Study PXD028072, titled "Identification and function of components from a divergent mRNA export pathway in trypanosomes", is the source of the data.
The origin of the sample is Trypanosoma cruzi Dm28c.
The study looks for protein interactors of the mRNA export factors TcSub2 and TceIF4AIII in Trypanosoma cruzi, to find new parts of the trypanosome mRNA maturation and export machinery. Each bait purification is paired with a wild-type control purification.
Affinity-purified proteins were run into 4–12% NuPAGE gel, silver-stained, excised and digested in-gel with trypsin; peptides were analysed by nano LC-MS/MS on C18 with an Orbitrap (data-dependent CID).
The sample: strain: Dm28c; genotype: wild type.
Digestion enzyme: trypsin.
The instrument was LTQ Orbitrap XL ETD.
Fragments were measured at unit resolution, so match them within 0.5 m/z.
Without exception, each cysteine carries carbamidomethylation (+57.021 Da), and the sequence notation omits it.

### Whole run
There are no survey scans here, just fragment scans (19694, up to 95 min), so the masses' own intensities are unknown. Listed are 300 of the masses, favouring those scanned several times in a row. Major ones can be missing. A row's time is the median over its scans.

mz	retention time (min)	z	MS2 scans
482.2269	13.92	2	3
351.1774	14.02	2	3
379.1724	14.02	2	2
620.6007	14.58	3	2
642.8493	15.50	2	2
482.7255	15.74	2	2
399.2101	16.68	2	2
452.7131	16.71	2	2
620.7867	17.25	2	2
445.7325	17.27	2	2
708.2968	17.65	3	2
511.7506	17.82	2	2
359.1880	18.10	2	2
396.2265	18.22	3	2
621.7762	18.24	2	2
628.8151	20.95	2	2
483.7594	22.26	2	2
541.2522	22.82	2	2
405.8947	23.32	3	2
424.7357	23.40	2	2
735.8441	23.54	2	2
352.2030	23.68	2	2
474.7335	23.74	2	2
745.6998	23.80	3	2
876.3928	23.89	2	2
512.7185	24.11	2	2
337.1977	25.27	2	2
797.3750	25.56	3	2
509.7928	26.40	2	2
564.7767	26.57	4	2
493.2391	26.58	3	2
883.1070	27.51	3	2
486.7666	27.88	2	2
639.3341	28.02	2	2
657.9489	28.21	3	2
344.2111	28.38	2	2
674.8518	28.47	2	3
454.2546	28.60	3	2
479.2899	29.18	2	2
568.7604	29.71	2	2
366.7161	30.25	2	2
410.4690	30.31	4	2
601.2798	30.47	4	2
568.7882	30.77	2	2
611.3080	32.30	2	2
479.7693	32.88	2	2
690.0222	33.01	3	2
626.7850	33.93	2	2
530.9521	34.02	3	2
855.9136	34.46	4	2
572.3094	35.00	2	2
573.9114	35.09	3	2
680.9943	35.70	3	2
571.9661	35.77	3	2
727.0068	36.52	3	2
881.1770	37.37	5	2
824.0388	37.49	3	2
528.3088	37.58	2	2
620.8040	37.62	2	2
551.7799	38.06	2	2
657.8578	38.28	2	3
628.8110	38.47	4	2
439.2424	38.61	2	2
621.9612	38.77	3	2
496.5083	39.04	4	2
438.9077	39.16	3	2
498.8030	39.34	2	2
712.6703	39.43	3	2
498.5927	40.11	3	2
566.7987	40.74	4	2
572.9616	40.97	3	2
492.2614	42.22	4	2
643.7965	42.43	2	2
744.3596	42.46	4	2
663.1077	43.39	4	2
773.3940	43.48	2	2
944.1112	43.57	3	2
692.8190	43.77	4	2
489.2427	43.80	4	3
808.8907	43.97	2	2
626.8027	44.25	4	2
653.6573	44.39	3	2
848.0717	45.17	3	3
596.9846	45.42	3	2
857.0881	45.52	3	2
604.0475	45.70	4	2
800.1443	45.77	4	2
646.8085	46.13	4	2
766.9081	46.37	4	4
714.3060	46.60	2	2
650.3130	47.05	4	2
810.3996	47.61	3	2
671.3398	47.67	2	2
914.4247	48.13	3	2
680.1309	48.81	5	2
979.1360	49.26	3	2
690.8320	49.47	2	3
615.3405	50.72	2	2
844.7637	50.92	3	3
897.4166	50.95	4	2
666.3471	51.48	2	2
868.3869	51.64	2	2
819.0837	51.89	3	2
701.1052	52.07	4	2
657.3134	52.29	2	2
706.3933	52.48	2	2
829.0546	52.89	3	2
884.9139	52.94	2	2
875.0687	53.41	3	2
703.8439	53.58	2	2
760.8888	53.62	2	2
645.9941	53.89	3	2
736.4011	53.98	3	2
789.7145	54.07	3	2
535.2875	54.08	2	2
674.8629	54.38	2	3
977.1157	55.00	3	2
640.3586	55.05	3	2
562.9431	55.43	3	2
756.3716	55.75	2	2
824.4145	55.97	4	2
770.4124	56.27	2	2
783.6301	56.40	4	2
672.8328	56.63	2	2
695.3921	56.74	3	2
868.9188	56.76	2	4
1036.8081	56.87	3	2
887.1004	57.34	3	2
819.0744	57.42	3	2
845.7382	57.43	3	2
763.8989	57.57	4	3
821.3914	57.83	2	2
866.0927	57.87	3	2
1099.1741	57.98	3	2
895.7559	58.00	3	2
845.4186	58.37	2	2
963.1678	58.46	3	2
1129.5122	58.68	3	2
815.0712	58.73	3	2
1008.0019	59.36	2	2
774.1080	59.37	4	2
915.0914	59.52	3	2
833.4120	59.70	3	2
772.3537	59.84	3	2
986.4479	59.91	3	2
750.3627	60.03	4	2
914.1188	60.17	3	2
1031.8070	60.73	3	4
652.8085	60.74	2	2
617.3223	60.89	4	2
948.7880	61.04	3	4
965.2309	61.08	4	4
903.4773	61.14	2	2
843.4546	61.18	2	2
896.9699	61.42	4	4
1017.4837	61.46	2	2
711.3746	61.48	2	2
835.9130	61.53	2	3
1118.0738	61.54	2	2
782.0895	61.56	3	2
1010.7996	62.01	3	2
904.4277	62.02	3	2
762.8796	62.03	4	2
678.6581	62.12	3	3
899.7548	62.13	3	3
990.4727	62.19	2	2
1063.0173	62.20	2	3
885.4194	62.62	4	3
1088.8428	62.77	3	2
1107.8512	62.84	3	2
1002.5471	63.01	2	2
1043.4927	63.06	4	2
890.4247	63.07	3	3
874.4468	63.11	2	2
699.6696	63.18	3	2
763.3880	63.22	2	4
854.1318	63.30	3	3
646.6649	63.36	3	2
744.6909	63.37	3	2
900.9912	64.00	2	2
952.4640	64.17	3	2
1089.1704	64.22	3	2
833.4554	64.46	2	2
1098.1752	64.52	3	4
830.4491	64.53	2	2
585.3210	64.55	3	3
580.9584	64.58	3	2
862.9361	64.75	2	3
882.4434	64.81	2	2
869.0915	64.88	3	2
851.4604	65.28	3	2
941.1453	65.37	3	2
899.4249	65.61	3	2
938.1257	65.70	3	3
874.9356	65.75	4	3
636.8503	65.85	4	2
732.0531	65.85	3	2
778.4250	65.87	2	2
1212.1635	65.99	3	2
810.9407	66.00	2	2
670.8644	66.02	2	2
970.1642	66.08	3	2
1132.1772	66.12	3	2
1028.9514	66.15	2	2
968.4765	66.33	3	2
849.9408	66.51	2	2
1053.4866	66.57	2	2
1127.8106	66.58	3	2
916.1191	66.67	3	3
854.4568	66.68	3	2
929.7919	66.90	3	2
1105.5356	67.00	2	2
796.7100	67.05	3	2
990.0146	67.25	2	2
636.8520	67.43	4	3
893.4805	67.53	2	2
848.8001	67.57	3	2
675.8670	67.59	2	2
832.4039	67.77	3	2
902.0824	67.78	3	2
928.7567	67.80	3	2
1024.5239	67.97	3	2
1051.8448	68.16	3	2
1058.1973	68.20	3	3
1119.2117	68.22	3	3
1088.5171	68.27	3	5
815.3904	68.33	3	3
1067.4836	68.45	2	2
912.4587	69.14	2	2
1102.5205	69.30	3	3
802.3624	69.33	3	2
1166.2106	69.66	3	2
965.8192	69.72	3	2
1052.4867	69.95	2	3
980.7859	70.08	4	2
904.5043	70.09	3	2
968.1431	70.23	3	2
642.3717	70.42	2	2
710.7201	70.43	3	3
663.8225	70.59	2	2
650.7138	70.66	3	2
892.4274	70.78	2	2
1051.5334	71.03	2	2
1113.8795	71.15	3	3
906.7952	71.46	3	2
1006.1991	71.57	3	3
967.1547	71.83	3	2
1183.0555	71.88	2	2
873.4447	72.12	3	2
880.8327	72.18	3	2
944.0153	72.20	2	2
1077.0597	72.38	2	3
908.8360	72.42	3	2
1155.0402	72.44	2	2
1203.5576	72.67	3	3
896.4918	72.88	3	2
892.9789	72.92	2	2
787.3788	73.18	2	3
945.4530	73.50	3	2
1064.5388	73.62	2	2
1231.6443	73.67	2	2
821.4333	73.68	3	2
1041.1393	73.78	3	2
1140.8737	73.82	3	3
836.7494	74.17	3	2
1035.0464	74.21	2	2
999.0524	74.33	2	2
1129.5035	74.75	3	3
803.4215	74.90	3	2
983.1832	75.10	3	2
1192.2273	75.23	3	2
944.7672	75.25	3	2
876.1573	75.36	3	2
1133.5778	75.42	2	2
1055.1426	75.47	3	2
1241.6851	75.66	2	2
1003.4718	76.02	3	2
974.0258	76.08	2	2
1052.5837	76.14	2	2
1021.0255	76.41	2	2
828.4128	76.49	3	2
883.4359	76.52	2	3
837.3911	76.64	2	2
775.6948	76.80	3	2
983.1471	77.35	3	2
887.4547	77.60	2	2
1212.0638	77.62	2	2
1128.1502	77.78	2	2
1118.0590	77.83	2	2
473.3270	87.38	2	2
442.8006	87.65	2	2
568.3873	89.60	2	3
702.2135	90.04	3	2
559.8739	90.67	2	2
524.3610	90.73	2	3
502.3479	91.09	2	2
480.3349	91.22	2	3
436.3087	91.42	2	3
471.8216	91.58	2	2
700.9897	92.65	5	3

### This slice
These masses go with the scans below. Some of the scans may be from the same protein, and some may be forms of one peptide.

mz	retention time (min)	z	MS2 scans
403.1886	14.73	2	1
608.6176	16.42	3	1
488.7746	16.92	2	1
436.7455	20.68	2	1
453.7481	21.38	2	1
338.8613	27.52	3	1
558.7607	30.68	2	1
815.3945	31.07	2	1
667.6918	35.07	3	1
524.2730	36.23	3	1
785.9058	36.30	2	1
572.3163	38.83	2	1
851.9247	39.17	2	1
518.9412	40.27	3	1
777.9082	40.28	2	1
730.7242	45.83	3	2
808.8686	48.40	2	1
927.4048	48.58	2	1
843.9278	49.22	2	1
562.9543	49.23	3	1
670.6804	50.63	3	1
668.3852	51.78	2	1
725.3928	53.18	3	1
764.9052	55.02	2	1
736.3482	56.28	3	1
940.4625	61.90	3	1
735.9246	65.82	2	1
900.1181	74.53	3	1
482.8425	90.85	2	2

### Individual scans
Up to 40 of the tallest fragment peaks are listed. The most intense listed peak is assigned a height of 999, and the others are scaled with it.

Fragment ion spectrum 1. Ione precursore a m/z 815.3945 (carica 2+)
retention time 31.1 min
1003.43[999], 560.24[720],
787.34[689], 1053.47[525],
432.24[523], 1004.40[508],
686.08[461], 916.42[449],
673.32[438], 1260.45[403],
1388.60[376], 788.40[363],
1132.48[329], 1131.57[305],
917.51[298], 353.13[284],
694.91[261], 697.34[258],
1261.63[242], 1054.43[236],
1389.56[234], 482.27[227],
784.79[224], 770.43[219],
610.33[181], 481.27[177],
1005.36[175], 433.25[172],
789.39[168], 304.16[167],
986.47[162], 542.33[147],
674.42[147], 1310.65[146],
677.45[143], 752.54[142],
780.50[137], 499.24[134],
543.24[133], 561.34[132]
Sequence: QLQEQSENLQQER
Chance of being right: 99%
Protein: Uncharacterized protein (TCDM_00673, V5C1A8)
Interpreted peaks:
* 304.16 = y2
* 432.24 = y3
* 560.24 = y4
* 673.32 = y5
* 787.34 = y6
* 916.42 = y7
* 1003.43 = y8
* 1131.57 = y9
* 1260.45 = y10
* 1388.60 = y11
* 694.91 = y11++
* 499.24 = b4
* 542.33 = y4-H2O
* 770.43 = y6-NH3
* 986.47 = y8-NH3
* 353.13 = b3-NH3
* 481.27 = b4-H2O
* 482.27 = b4-NH3
* 610.33 = b5-NH3
* 697.34 = b6-NH3
* 1053.47 = b9-NH3
* 433.25 = y3 M+1
* 561.34 = y4 M+1
* 674.42 = y5 M+1
* 788.40 = y6 M+1
* 917.51 = y7 M+1
* 1004.40 = y8 M+1
* 1054.43 = b9-NH3 M+1
* 1261.63 = y10 M+1
* 1389.56 = y11 M+1

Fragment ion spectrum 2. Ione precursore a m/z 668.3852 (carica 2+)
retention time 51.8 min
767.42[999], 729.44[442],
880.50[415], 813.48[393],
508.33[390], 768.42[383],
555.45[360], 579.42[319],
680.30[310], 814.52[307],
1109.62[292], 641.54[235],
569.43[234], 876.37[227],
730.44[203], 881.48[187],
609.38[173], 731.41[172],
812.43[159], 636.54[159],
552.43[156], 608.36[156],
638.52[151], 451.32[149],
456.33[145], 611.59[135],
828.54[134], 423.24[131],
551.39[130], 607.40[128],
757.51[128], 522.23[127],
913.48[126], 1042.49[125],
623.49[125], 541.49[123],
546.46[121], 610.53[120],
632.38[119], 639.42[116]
Sequence: LITQLSTAGYLR
Chance of being right: 99%
Protein: Coatomer subunit gamma (TCDM_06420, V5DCV8)
Interpreted peaks:
* 451.32 = y3
* 508.33 = y4
* 579.42 = y5
* 680.30 = y6
* 767.42 = y7
* 880.50 = y8
* 1109.62 = y10
* 555.45 = y10++
* 456.33 = b4
* 569.43 = b5
* 757.51 = b7
* 828.54 = b8
* 551.39 = b5-H2O
* 552.43 = b5-NH3
* 638.52 = b6-H2O
* 541.49 = a5
* 768.42 = y7 M+1
* 881.48 = y8 M+1

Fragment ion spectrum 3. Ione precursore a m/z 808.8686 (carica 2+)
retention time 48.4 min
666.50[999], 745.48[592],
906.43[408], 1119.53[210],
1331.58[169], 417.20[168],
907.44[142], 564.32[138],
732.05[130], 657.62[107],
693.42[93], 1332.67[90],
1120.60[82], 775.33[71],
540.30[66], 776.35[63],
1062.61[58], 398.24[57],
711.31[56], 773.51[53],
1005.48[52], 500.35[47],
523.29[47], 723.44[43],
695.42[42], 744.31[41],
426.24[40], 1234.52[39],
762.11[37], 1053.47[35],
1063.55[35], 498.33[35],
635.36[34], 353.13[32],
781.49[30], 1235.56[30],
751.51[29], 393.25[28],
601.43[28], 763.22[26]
Sequence: GPMPDGGVNPMFNQR
Chance of being right: 99%
Protein: Uncharacterized protein (TCDM_00673, V5C1A8)
Interpreted peaks:
* 417.20 = y3
* 564.32 = y4
* 695.42 = y5
* 906.43 = y7
* 1005.48 = y8
* 1062.61 = y9
* 1119.53 = y10
* 1234.52 = y11
* 1331.58 = y12
* 666.50 = y12++
* 732.05 = y13++
* 498.33 = b5
* 711.31 = b8
* 1053.47 = b11
* 775.33 = y6-NH3
* 693.42 = b8-H2O
* 907.44 = y7 M+1
* 1063.55 = y9 M+1
* 1120.60 = y10 M+1
* 1235.56 = y11 M+1
* 1332.67 = y12 M+1

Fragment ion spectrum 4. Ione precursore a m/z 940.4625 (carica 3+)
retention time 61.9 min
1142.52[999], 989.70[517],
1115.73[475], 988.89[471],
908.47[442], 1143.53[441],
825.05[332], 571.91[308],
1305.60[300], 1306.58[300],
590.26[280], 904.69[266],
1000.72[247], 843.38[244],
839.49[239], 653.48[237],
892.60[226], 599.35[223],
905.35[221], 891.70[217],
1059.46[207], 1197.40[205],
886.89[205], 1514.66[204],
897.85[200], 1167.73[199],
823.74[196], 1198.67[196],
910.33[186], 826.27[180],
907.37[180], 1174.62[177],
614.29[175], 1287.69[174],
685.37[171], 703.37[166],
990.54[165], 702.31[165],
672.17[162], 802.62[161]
Sequence: EEQVQAGTPAYLVQYPQDVIDAQEK
Chance of being right: 99%
Protein: Uncharacterized protein (TCDM_00673, V5C1A8)
Interpreted peaks:
* 590.26 = y5
* 703.37 = y6
* 1142.52 = y10
* 571.91 = y10++
* 1305.60 = y11
* 653.48 = y11++
* 823.74 = y14++
* 905.35 = y15++
* 988.89 = y17++
* 1167.73 = y21++
* 614.29 = b5
* 843.38 = b8
* 1174.62 = b11
* 1287.69 = b12
* 1514.66 = b14
* 839.49 = b15++
* 1115.73 = b20++
* 1000.72 = b18-H2O++
* 685.37 = b6 or y6-H2O
* 1143.53 = y10 M+1
* 1306.58 = y11 M+1

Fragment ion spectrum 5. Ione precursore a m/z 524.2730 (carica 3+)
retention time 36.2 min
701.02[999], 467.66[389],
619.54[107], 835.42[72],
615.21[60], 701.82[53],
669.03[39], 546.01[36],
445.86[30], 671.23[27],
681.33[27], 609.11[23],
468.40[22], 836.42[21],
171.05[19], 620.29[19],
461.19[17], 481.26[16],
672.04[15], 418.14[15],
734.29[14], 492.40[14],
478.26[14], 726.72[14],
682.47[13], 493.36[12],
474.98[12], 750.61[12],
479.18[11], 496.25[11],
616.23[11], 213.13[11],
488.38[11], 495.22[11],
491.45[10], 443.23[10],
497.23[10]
Sequence: AVYM(+15.99)RPGVGYGGLSK
Chance of being right: 99%
Protein: Ribosomal protein S19 (TCDM_13966, V5DM12)
Interpreted peaks:
* 681.33 = y7
* 467.66 = y10++
* 546.01 = y11++
* 619.54 = y12++
* 701.02 = y13++
* 445.86 = b8++
* 682.47 = y7 M+1

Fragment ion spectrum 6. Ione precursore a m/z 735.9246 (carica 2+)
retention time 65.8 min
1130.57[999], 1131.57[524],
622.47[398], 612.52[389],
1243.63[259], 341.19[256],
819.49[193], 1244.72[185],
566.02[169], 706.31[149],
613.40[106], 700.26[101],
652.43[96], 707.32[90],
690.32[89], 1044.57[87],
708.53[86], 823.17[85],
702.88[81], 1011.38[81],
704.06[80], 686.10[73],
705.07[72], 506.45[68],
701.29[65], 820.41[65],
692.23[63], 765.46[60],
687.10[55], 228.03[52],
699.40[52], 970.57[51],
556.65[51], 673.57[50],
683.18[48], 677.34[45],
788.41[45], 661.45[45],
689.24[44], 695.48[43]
Sequence: NILPTLLSETLEK
Chance of being right: 90%
Protein: Ethanolamine phosphotransferase (TCDM_00871, V5BRA5)
Interpreted peaks:
* 706.31 = y6
* 819.49 = y7
* 1130.57 = y10
* 566.02 = y10++
* 1243.63 = y11
* 622.47 = y11++
* 228.03 = b2
* 341.19 = b3
* 652.43 = b6
* 765.46 = b7
* 689.24 = y6-NH3
* 707.32 = y6 M+1
* 820.41 = y7 M+1
* 1131.57 = y10 M+1
* 1244.72 = y11 M+1

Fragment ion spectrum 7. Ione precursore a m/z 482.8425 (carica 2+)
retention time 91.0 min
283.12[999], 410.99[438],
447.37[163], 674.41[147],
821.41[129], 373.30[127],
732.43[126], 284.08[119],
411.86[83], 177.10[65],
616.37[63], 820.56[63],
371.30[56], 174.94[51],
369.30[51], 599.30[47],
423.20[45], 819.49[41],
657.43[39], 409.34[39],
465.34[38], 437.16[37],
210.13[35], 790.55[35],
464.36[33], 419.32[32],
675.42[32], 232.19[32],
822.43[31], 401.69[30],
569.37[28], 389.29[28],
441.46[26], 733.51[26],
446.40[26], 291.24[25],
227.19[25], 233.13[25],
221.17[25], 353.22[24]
Sequence: not identified

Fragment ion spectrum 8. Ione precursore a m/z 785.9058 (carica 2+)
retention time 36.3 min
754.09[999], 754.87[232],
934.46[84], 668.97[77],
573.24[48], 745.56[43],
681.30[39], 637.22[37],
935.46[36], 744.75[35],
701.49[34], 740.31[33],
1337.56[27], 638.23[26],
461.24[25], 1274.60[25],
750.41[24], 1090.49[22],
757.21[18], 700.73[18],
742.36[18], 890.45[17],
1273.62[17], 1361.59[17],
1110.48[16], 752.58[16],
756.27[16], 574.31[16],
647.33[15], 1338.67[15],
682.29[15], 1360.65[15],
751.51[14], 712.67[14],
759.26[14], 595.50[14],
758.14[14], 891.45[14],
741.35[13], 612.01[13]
Sequence: AVYM(+15.99)RPGVGYGGLSK
Chance of being right: 90%
Protein: Ribosomal protein S19 (TCDM_13966, V5DM12)
Interpreted peaks:
* 461.24 = y5
* 681.30 = y7
* 934.46 = y10
* 1090.49 = y11
* 750.41 = y14++
* 637.22 = b5
* 1110.48 = b10
* 1337.56 = b13
* 682.29 = y7 M+1
* 935.46 = y10 M+1
* 1338.67 = b13 M+1

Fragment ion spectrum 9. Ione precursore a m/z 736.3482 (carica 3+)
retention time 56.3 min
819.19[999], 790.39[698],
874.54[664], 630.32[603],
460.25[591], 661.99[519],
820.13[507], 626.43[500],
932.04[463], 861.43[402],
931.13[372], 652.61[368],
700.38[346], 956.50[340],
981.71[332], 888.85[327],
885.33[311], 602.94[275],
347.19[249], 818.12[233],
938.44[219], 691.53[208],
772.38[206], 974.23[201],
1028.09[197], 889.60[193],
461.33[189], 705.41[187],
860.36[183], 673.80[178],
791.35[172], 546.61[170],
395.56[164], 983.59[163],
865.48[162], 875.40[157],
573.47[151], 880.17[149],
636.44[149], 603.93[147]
Sequence: no reliable match

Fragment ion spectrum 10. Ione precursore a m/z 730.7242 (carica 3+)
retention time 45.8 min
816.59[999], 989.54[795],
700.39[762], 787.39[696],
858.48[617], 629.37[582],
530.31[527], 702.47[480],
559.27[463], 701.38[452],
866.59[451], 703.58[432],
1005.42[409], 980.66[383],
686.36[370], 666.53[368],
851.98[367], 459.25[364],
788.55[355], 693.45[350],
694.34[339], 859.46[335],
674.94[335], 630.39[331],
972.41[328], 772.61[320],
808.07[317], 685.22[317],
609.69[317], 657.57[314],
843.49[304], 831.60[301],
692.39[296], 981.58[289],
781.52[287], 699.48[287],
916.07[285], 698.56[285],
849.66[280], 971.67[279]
Sequence: VIFKAPGENQTM(+15.99)ASAVAALQK
Chance of being right: 99%
Protein: Uncharacterized protein (TCDM_00673, V5C1A8)
Interpreted peaks:
* 459.25 = y4
* 530.31 = y5
* 629.37 = y6
* 700.39 = y7
* 787.39 = y8
* 858.48 = y9
* 1005.42 = y10
* 674.94 = y13++
* 816.59 = y16++
* 851.98 = y17++
* 916.07 = y18++
* 989.54 = y19++
* 559.27 = b5
* 702.47 = b13++
* 781.52 = b15++
* 866.59 = b17++
* 701.38 = y7 M+1
* 788.55 = y8 M+1
* 859.46 = y9 M+1

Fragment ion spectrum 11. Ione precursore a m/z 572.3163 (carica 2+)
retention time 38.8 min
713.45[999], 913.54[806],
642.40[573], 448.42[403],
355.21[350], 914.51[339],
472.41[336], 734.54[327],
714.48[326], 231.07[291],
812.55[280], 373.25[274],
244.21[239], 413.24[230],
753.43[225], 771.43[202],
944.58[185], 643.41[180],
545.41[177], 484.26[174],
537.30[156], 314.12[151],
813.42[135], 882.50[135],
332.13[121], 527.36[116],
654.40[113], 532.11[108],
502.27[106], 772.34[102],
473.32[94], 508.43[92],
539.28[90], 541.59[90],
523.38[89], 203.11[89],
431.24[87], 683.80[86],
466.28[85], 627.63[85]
Sequence: TETVAAVVEPK
Chance of being right: 99%
Protein: Uncharacterized protein (TCDM_00673, V5C1A8)
Interpreted peaks:
* 244.21 = y2
* 373.25 = y3
* 472.41 = y4
* 642.40 = y6
* 713.45 = y7
* 812.55 = y8
* 913.54 = y9
* 231.07 = b2
* 332.13 = b3
* 431.24 = b4
* 502.27 = b5
* 771.43 = b8
* 355.21 = y3-H2O
* 448.42 = y9-H2O++
* 314.12 = b3-H2O
* 413.24 = b4-H2O
* 484.26 = b5-H2O
* 654.40 = b7-H2O
* 753.43 = b8-H2O
* 882.50 = b9-H2O
* 203.11 = a2
* 473.32 = y4 M+1
* 643.41 = y6 M+1
* 714.48 = y7 M+1
* 772.34 = b8 M+1
* 813.42 = y8 M+1
* 914.51 = y9 M+1

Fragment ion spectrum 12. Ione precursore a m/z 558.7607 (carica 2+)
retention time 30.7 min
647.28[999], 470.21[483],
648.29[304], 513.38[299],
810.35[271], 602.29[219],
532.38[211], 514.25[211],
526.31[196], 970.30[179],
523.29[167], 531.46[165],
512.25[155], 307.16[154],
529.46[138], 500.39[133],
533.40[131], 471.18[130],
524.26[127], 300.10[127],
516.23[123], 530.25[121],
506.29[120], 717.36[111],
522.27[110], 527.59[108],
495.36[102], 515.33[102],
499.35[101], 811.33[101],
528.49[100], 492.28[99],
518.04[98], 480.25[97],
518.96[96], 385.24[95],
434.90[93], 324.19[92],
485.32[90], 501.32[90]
Sequence: RVFEDYCK
Chance of being right: 75%
Next best: anything else, 25%
Protein: Uncharacterized protein (TCDM_00673, V5C1A8), if the peptide is right
Interpreted peaks:
* 307.16 = y2
* 470.21 = y3
* 532.38 = b4
* 647.28 = b5
* 810.35 = b6
* 970.30 = b7
* 385.24 = b3-H2O
* 471.18 = y3 M+1
* 648.29 = b5 M+1
* 811.33 = b6 M+1

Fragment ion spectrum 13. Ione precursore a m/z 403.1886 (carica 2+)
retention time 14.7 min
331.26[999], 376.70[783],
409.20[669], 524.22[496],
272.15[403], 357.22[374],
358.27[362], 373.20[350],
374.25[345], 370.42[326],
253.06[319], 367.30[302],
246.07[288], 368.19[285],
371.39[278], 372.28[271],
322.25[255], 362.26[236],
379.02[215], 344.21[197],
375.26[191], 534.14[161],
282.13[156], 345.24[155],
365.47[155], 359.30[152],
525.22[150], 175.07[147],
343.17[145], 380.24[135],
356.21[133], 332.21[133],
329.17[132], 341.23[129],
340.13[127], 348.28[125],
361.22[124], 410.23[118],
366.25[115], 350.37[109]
Sequence: GSHDHPR
Chance of being right: 99%
Protein: Uncharacterized protein (TCDM_00673, V5C1A8)
Interpreted peaks:
* 175.07 = y1
* 272.15 = y2
* 409.20 = y3
* 524.22 = y4
* 331.26 = y5++
* 282.13 = b3
* 534.14 = b5
* 410.23 = y3 M+1
* 525.22 = y4 M+1

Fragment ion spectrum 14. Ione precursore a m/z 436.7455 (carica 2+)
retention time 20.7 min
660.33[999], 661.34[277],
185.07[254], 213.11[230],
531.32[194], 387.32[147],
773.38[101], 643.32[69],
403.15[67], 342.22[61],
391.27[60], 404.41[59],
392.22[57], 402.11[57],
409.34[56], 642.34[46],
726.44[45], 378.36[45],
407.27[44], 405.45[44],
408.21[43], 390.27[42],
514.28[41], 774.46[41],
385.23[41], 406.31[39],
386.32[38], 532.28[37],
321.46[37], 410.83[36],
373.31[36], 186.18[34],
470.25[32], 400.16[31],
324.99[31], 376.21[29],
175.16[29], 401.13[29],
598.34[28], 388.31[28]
Sequence: VLEQQQK
Chance of being right: 99%
Protein: Uncharacterized protein (TCDM_00673, V5C1A8)
Interpreted peaks:
* 403.15 = y3
* 531.32 = y4
* 660.33 = y5
* 773.38 = y6
* 387.32 = y6++
* 213.11 = b2
* 342.22 = b3
* 470.25 = b4
* 598.34 = b5
* 726.44 = b6
* 385.23 = y3-H2O
* 514.28 = y4-NH3
* 642.34 = y5-H2O
* 643.32 = y5-NH3
* 185.07 = a2
* 532.28 = y4 M+1
* 661.34 = y5 M+1
* 774.46 = y6 M+1

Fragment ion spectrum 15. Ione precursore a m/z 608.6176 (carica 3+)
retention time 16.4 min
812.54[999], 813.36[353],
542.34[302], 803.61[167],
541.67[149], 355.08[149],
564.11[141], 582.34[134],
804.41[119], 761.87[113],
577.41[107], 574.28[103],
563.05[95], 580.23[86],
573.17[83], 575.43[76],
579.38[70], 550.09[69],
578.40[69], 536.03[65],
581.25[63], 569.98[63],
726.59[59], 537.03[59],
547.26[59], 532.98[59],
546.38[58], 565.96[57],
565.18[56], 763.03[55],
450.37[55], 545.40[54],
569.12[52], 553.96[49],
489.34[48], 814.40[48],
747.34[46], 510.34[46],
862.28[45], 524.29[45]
Sequence: TVTANSHNHSGANNGGSAK
Chance of being right: 90%
Protein: Uncharacterized protein (TCDM_00673, V5C1A8)
Interpreted peaks:
* 726.59 = y15++
* 761.87 = y16++
* 812.54 = y17++
* 542.34 = y17+++
* 574.28 = b6
* 355.08 = b4-H2O
* 580.23 = b12-H2O++
* 803.61 = y17-H2O++ or b17++

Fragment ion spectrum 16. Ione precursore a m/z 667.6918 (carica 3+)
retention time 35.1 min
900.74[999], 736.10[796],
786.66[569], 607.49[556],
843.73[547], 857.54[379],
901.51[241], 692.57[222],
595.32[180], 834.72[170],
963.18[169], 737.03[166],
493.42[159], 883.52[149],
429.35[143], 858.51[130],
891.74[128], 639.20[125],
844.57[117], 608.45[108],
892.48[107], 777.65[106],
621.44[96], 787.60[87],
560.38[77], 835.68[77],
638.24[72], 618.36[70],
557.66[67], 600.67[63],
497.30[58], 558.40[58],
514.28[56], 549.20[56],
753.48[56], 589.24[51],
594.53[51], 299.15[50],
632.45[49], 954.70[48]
Sequence: SNNNTSAVVEKPTVATAVAK
Chance of being right: 99%
Protein: Uncharacterized protein (TCDM_00673, V5C1A8)
Interpreted peaks:
* 560.38 = y6
* 857.54 = y9
* 429.35 = y9++
* 493.42 = y10++
* 607.49 = y12++
* 692.57 = y14++
* 736.10 = y15++
* 786.66 = y16++
* 843.73 = y17++
* 900.74 = y18++
* 618.36 = b6
* 621.44 = b12++
* 892.48 = b18++
* 777.65 = y16-H2O++
* 514.28 = b5-NH3
* 883.52 = b18-H2O++
* 858.51 = y9 M+1

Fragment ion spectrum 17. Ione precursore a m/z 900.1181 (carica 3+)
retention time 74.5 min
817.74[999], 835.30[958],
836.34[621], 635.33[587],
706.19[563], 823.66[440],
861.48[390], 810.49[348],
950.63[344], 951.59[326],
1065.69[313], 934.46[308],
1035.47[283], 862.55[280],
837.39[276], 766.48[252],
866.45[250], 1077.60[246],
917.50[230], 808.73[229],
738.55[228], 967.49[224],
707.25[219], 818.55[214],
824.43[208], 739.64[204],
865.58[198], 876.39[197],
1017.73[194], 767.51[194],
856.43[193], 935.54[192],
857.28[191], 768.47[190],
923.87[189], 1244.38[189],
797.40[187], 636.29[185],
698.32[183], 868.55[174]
Sequence: VIPEIITLADPDADLSTVEACNWR
Chance of being right: 90%
Protein: Ethanolamine phosphotransferase (TCDM_00871, V5BRA5)
Interpreted peaks:
* 635.33 = y4
* 706.19 = y5
* 835.30 = y6
* 934.46 = y7
* 1035.47 = y8
* 817.74 = y14++
* 1017.73 = y18++
* 766.48 = b7
* 950.63 = b9
* 1065.69 = b10
* 823.66 = b16-H2O++
* 636.29 = y4 M+1
* 707.25 = y5 M+1
* 836.34 = y6 M+1
* 935.54 = y7 M+1

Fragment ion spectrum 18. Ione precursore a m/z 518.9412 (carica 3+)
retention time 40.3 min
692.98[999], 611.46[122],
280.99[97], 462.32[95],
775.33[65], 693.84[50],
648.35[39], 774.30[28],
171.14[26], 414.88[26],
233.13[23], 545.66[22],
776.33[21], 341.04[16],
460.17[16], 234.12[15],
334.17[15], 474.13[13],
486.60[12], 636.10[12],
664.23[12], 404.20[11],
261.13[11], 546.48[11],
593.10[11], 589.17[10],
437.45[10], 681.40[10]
Relative to scan 5, the neutral mass is about 16.00 Da lighter. Shared peaks include scan 5's y11++. Moved by the same mass, divided by the ion's charge: that scan's y12++ to 611.46, y13++ to 692.98.
Sequence: AVYMRPGVGYGGLSK
Chance of being right: 99%
Protein: Ribosomal protein S19 (TCDM_13966, V5DM12)
Interpreted peaks:
* 545.66 = y11++
* 611.46 = y12++
* 692.98 = y13++
* 462.32 = y13+++
* 171.14 = b2
* 233.13 = b4++
* 775.33 = b7
* 776.33 = b7 M+1

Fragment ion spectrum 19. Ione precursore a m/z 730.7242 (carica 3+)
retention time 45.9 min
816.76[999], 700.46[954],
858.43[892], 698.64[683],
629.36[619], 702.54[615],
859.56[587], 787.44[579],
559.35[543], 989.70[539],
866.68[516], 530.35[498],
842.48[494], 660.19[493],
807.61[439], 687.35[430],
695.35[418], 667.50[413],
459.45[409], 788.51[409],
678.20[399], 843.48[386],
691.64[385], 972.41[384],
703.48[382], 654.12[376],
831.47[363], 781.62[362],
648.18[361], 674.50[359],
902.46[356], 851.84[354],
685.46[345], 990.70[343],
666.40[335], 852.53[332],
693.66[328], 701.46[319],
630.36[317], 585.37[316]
The same precursor as scan 10 and at about the same time. Shared peaks include that scan's b17++, y5, y6, y7, y8, y9, y17++ and y19++.
Sequence: VIFKAPGENQTM(+15.99)ASAVAALQK
Chance of being right: 99%
Protein: Uncharacterized protein (TCDM_00673, V5C1A8)
Interpreted peaks:
* 530.35 = y5
* 629.36 = y6
* 700.46 = y7
* 787.44 = y8
* 858.43 = y9
* 851.84 = y17++
* 989.70 = y19++
* 559.35 = b5
* 842.48 = b8
* 702.54 = b13++
* 781.62 = b15++
* 866.68 = b17++
* 902.46 = b18++
* 630.36 = y6 M+1
* 701.46 = y7 M+1
* 859.56 = y9 M+1

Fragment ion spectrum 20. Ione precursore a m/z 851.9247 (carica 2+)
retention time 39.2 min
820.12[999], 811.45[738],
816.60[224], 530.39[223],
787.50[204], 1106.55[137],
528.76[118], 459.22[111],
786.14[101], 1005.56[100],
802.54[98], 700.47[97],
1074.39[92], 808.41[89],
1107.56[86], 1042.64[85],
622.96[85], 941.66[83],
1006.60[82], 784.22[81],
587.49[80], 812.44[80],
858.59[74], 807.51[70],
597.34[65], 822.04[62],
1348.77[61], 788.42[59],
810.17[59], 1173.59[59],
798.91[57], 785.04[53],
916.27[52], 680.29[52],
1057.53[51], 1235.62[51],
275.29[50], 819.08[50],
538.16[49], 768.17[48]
Against scan 10, the neutral mass is about 487.32 Da lighter. Recurring here: that scan's y4, y5, y7, y8, y9, y10 and y16++.
Sequence: APGENQTM(+15.99)ASAVAALQK
Chance of being right: 99%
Protein: Uncharacterized protein (TCDM_00673, V5C1A8)
Interpreted peaks:
* 275.29 = y2
* 459.22 = y4
* 530.39 = y5
* 700.47 = y7
* 787.50 = y8
* 858.59 = y9
* 1005.56 = y10
* 1106.55 = y11
* 1348.77 = y13
* 768.17 = y15++
* 816.60 = y16++
* 597.34 = b6
* 916.27 = b9
* 1074.39 = b11
* 1173.59 = b12
* 807.51 = y16-H2O++
* 680.29 = b7-H2O
* 1057.53 = b11-NH3
* 788.42 = y8 M+1
* 1006.60 = y10 M+1
* 1107.56 = y11 M+1

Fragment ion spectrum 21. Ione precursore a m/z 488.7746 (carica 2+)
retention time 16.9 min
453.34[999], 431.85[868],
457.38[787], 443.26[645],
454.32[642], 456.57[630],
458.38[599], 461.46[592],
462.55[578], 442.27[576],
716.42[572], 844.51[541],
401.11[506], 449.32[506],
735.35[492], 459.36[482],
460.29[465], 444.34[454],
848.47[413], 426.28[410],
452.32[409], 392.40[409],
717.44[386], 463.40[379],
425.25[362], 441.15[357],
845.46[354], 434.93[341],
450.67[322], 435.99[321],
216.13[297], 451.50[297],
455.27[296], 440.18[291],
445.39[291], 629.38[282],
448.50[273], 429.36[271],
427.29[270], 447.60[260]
Sequence: KLNTATSKN
Chance of being right: 99%
Protein: Ribosomal protein S19 (TCDM_13966, V5DM12)
Interpreted peaks:
* 449.32 = y4
* 735.35 = y7
* 848.47 = y8
* 457.38 = b4
* 629.38 = b6
* 716.42 = b7
* 844.51 = b8
* 216.13 = y4-H2O++
* 440.18 = b4-NH3
* 429.36 = a4
* 845.46 = b8 M+1

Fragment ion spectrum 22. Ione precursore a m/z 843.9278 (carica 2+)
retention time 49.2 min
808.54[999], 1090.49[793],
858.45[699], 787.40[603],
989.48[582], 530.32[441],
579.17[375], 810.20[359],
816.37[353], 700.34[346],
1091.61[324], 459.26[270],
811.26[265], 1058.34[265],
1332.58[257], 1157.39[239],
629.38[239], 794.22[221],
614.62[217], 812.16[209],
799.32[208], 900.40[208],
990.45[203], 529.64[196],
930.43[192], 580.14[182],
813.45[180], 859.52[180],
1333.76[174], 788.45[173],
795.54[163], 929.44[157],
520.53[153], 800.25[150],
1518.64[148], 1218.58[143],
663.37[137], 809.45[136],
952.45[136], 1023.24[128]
Against scan 20, the neutral mass is about 15.99 Da lighter. Shared peaks include that scan's y4, y5, y7, y8 and y9. Shifted by that mass: scan 20's b9 to 900.40, b11 to 1058.34, b12 to 1157.39, y10 to 989.48, y11 to 1090.49.
Sequence: APGENQTMASAVAALQK
Chance of being right: 99%
Protein: Uncharacterized protein (TCDM_00673, V5C1A8)
Interpreted peaks:
* 459.26 = y4
* 530.32 = y5
* 629.38 = y6
* 700.34 = y7
* 787.40 = y8
* 858.45 = y9
* 989.48 = y10
* 1090.49 = y11
* 1218.58 = y12
* 1332.58 = y13
* 1518.64 = y15
* 808.54 = y16++
* 900.40 = b9
* 1058.34 = b11
* 1157.39 = b12
* 799.32 = y16-H2O++
* 579.17 = b6-H2O
* 788.45 = y8 M+1
* 859.52 = y9 M+1
* 990.45 = y10 M+1
* 1091.61 = y11 M+1
* 1333.76 = y13 M+1

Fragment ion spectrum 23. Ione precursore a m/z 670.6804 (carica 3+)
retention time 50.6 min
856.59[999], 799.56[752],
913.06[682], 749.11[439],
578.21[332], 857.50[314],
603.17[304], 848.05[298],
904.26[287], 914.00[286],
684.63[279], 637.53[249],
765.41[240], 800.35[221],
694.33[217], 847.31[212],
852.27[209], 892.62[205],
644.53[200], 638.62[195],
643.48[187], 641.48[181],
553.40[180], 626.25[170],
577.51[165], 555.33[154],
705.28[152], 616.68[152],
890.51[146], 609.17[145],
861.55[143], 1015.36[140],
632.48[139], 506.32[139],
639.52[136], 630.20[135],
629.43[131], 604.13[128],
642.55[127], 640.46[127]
Sequence: ANLNTEAVESDSLLHQLR
Chance of being right: 90%
Protein: Ethanolamine phosphotransferase (TCDM_00871, V5BRA5)
Interpreted peaks:
* 553.40 = y4
* 684.63 = y12++
* 749.11 = y13++
* 799.56 = y14++
* 856.59 = y15++
* 913.06 = y16++
* 643.48 = b6
* 626.25 = b6-NH3

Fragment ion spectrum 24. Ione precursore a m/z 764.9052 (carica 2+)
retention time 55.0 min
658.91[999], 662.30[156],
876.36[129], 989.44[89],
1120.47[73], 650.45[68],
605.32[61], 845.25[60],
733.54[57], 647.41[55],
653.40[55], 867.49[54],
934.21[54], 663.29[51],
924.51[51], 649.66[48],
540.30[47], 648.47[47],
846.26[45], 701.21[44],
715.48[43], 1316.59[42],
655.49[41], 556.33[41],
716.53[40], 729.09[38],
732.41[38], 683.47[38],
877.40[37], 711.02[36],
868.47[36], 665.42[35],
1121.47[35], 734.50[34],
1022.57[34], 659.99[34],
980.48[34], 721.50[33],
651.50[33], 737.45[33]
Sequence: VLPVMLDVGTNNEK
Chance of being right: 99%
Protein: Malic enzyme (TCDM_00812, V5BAP6)
Interpreted peaks:
* 605.32 = y5
* 662.30 = y6
* 876.36 = y8
* 989.44 = y9
* 1120.47 = y10
* 1316.59 = y12
* 658.91 = y12++
* 715.48 = y13++
* 540.30 = b5
* 653.40 = b6
* 867.49 = b8
* 924.51 = b9
* 663.29 = y6 M+1
* 868.47 = b8 M+1
* 877.40 = y8 M+1
* 1121.47 = y10 M+1

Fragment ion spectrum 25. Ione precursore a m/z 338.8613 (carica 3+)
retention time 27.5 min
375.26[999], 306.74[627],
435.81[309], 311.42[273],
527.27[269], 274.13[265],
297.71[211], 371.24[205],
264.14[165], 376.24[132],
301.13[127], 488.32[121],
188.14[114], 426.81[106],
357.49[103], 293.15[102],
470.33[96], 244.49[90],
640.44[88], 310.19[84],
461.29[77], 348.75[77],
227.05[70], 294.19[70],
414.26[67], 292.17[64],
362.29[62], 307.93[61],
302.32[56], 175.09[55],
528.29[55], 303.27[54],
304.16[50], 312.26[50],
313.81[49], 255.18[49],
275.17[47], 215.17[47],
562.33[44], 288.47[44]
Sequence: GSRPEITVR
Chance of being right: 99%
Protein: Ribosomal protein S19 (TCDM_13966, V5DM12)
Interpreted peaks:
* 175.09 = y1
* 274.13 = y2
* 375.26 = y3
* 188.14 = y3++
* 488.32 = y4
* 435.81 = y7++
* 301.13 = b3
* 527.27 = b5
* 264.14 = b5++
* 640.44 = b6
* 371.24 = b7++
* 426.81 = y7-H2O++
* 255.18 = b5-H2O++
* 470.33 = y4-H2O or y8-H2O++
* 376.24 = y3 M+1
* 528.29 = b5 M+1

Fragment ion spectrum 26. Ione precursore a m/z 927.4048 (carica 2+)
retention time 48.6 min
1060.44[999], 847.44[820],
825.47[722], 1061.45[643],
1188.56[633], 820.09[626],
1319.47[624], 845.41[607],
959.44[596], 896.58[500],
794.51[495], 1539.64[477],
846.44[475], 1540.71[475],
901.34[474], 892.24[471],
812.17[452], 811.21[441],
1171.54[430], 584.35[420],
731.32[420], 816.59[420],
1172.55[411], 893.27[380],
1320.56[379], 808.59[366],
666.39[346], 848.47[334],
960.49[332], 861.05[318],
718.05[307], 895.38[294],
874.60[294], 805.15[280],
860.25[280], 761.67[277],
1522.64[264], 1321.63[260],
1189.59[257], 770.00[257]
Sequence: SQVGYMQTNNFHNQW
Chance of being right: 99%
Protein: Uncharacterized protein (TCDM_00673, V5C1A8)
Interpreted peaks:
* 584.35 = y4
* 731.32 = y5
* 845.41 = y6
* 959.44 = y7
* 1060.44 = y8
* 1188.56 = y9
* 1319.47 = y10
* 1539.64 = y12
* 820.09 = y13++
* 666.39 = b6
* 794.51 = b7
* 895.38 = b8
* 1522.64 = y12-NH3
* 761.67 = b13++ or y12-H2O++
* 960.49 = y7 M+1
* 1061.45 = y8 M+1
* 1189.59 = y9 M+1
* 1320.56 = y10 M+1
* 1540.71 = y12 M+1

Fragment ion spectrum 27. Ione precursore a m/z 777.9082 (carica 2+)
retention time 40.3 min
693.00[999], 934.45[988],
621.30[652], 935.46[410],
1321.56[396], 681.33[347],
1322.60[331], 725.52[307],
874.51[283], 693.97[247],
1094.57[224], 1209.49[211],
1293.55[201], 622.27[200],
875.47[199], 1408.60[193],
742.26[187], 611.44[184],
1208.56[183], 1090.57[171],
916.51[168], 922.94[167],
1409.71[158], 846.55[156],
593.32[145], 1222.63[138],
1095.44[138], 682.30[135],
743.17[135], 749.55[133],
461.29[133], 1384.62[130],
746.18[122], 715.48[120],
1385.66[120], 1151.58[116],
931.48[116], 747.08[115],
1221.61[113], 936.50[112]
Against scan 8, the neutral mass is about 16.00 Da lighter. Recurring here: scan 8's y5, y7, y10 and y11. Moved by the same mass: that scan's b5 to 621.30, b10 to 1094.57, b13 to 1321.56.
Sequence: AVYMRPGVGYGGLSK
Chance of being right: 99%
Protein: Ribosomal protein S19 (TCDM_13966, V5DM12)
Interpreted peaks:
* 461.29 = y5
* 681.33 = y7
* 934.45 = y10
* 1090.57 = y11
* 1221.61 = y12
* 611.44 = y12++
* 1384.62 = y13
* 693.00 = y13++
* 621.30 = b5
* 874.51 = b8
* 931.48 = b9
* 1094.57 = b10
* 1151.58 = b11
* 1208.56 = b12
* 1321.56 = b13
* 1408.60 = b14
* 916.51 = y10-H2O
* 593.32 = a5
* 622.27 = b5 M+1
* 682.30 = y7 M+1
* 875.47 = b8 M+1
* 935.46 = y10 M+1
* 1095.44 = b10 M+1
* 1322.60 = b13 M+1
* 1385.66 = y13 M+1
* 1409.71 = b14 M+1

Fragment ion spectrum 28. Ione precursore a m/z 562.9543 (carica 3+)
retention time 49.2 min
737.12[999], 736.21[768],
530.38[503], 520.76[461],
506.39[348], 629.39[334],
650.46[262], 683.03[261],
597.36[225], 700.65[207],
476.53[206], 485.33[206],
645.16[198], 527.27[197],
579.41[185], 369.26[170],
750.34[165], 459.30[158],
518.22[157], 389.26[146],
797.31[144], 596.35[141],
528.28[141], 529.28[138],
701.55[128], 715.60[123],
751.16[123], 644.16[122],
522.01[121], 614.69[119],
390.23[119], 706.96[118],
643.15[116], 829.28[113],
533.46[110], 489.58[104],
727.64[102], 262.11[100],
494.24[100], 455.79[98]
Same neutral mass as scan 22, at another charge and at about the same time. The peaks in common include scan 22's y4, y5, y6 and y7.
Sequence: APGENQTMASAVAALQK
Chance of being right: 90%
Protein: Uncharacterized protein (TCDM_00673, V5C1A8)
Interpreted peaks:
* 459.30 = y4
* 530.38 = y5
* 629.39 = y6
* 700.65 = y7
* 597.36 = b6
* 829.28 = b8
* 494.24 = b10++
* 650.46 = b14++
* 706.96 = b15++
* 520.76 = b11-H2O++
* 579.41 = b12++ or b6-H2O

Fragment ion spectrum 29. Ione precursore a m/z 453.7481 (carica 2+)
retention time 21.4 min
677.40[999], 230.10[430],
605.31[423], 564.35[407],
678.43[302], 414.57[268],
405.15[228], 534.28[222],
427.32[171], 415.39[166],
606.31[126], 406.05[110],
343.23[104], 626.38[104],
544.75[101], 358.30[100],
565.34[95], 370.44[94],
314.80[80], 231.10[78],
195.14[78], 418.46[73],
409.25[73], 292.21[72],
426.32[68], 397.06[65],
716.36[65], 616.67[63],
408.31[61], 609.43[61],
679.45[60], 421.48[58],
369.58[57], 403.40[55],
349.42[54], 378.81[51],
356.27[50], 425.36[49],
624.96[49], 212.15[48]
Sequence: TQITNTTK
Chance of being right: 70%
Next best: anything else, 30%
Protein: Uncharacterized protein (TCDM_00673, V5C1A8), if the peptide is right
Interpreted peaks:
* 349.42 = y3
* 564.35 = y5
* 677.40 = y6
* 403.40 = y7++
* 230.10 = b2
* 343.23 = b3
* 212.15 = b2-H2O
* 426.32 = b4-H2O
* 427.32 = b4-NH3
* 565.34 = y5 M+1
* 678.43 = y6 M+1

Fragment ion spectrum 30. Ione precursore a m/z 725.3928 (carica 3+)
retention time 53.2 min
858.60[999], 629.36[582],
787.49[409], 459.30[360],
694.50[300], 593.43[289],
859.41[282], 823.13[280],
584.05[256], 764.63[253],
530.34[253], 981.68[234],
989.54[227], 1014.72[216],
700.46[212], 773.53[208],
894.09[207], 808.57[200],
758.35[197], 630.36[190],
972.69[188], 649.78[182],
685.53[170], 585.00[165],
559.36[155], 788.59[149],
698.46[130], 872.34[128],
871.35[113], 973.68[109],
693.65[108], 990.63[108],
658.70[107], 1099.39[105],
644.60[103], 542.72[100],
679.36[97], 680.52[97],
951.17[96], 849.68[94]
Compared with scan 10, the neutral mass is about 15.99 Da lighter. The peaks in common include scan 10's b5, y4, y5, y6, y7 and y8. Moved by the same mass, divided by the ion's charge: scan 10's b13++ to 694.50, b15++ to 773.53, y10 to 989.54, y16++ to 808.57, y19++ to 981.68.
Sequence: VIFKAPGENQTMASAVAALQK
Chance of being right: 99%
Protein: Uncharacterized protein (TCDM_00673, V5C1A8)
Interpreted peaks:
* 459.30 = y4
* 530.34 = y5
* 629.36 = y6
* 700.46 = y7
* 787.49 = y8
* 989.54 = y10
* 808.57 = y16++
* 981.68 = y19++
* 559.36 = b5
* 542.72 = b10++
* 593.43 = b11++
* 694.50 = b13++
* 773.53 = b15++
* 823.13 = b16++
* 894.09 = b18++
* 1014.72 = b20++
* 685.53 = b13-H2O++ or a7
* 858.60 = y9 or b17++
* 630.36 = y6 M+1
* 788.59 = y8 M+1
* 990.63 = y10 M+1

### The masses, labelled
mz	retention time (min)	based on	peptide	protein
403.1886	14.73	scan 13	GSHDHPR	Uncharacterized protein (V5C1A8)
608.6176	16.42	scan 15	TVTANSHNHSGANNGGSAK	Uncharacterized protein (V5C1A8)
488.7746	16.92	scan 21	KLNTATSKN	Ribosomal protein S19 (V5DM12)
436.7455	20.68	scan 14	VLEQQQK	Uncharacterized protein (V5C1A8)
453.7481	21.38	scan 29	TQITNTTK (uncertain)	Uncharacterized protein (V5C1A8), if the peptide is right
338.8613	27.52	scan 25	GSRPEITVR	Ribosomal protein S19 (V5DM12)
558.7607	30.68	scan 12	RVFEDYCK (uncertain)	Uncharacterized protein (V5C1A8), if the peptide is right
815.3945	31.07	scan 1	QLQEQSENLQQER	Uncharacterized protein (V5C1A8)
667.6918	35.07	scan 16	SNNNTSAVVEKPTVATAVAK	Uncharacterized protein (V5C1A8)
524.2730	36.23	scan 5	AVYM(+15.99)RPGVGYGGLSK	Ribosomal protein S19 (V5DM12)
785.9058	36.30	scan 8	AVYM(+15.99)RPGVGYGGLSK	Ribosomal protein S19 (V5DM12)
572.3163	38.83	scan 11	TETVAAVVEPK	Uncharacterized protein (V5C1A8)
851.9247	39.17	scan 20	APGENQTM(+15.99)ASAVAALQK	Uncharacterized protein (V5C1A8)
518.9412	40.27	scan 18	AVYMRPGVGYGGLSK	Ribosomal protein S19 (V5DM12)
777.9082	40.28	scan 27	AVYMRPGVGYGGLSK	Ribosomal protein S19 (V5DM12)
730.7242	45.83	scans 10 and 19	VIFKAPGENQTM(+15.99)ASAVAALQK	Uncharacterized protein (V5C1A8)
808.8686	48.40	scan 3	GPMPDGGVNPMFNQR	Uncharacterized protein (V5C1A8)
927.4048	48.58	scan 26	SQVGYMQTNNFHNQW	Uncharacterized protein (V5C1A8)
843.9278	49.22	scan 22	APGENQTMASAVAALQK	Uncharacterized protein (V5C1A8)
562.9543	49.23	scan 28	APGENQTMASAVAALQK	Uncharacterized protein (V5C1A8)
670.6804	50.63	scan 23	ANLNTEAVESDSLLHQLR	Ethanolamine phosphotransferase (V5BRA5)
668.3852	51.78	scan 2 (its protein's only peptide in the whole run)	LITQLSTAGYLR	Coatomer subunit gamma (V5DCV8) (rests on one peptide)
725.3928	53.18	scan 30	VIFKAPGENQTMASAVAALQK	Uncharacterized protein (V5C1A8)
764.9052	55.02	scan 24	VLPVMLDVGTNNEK	Malic enzyme (V5BAP6)
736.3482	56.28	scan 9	unassigned	-
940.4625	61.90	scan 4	EEQVQAGTPAYLVQYPQDVIDAQEK	Uncharacterized protein (V5C1A8)
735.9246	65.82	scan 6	NILPTLLSETLEK	Ethanolamine phosphotransferase (V5BRA5)
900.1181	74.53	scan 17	VIPEIITLADPDADLSTVEACNWR	Ethanolamine phosphotransferase (V5BRA5)
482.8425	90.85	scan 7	unassigned	-

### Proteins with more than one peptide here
- Scans 1, 3, 4, 10, 11, 13, 14, 15, 16, 19, 20, 22, 26, 28 and 30: 11 peptides of Uncharacterized protein (TCDM_00673, V5C1A8). These scans cover residues 5-23, 32-38, 85-115, 203-227, 231-251, 287-299, 302-308 and 446-475 of its 475 residues. Scans 12 and 29 may belong here too.
- Scans 5, 8, 18, 21, 25 and 27: 3 peptides of Ribosomal protein S19 (TCDM_13966, V5DM12). These scans cover residues 80-94, 103-111 and 159-167 of its 167 residues.
- Scans 6, 17 and 23: 3 peptides of Ethanolamine phosphotransferase (TCDM_00871, V5BRA5). These scans cover residues 147-164, 213-225 and 401-424 of its 834 residues.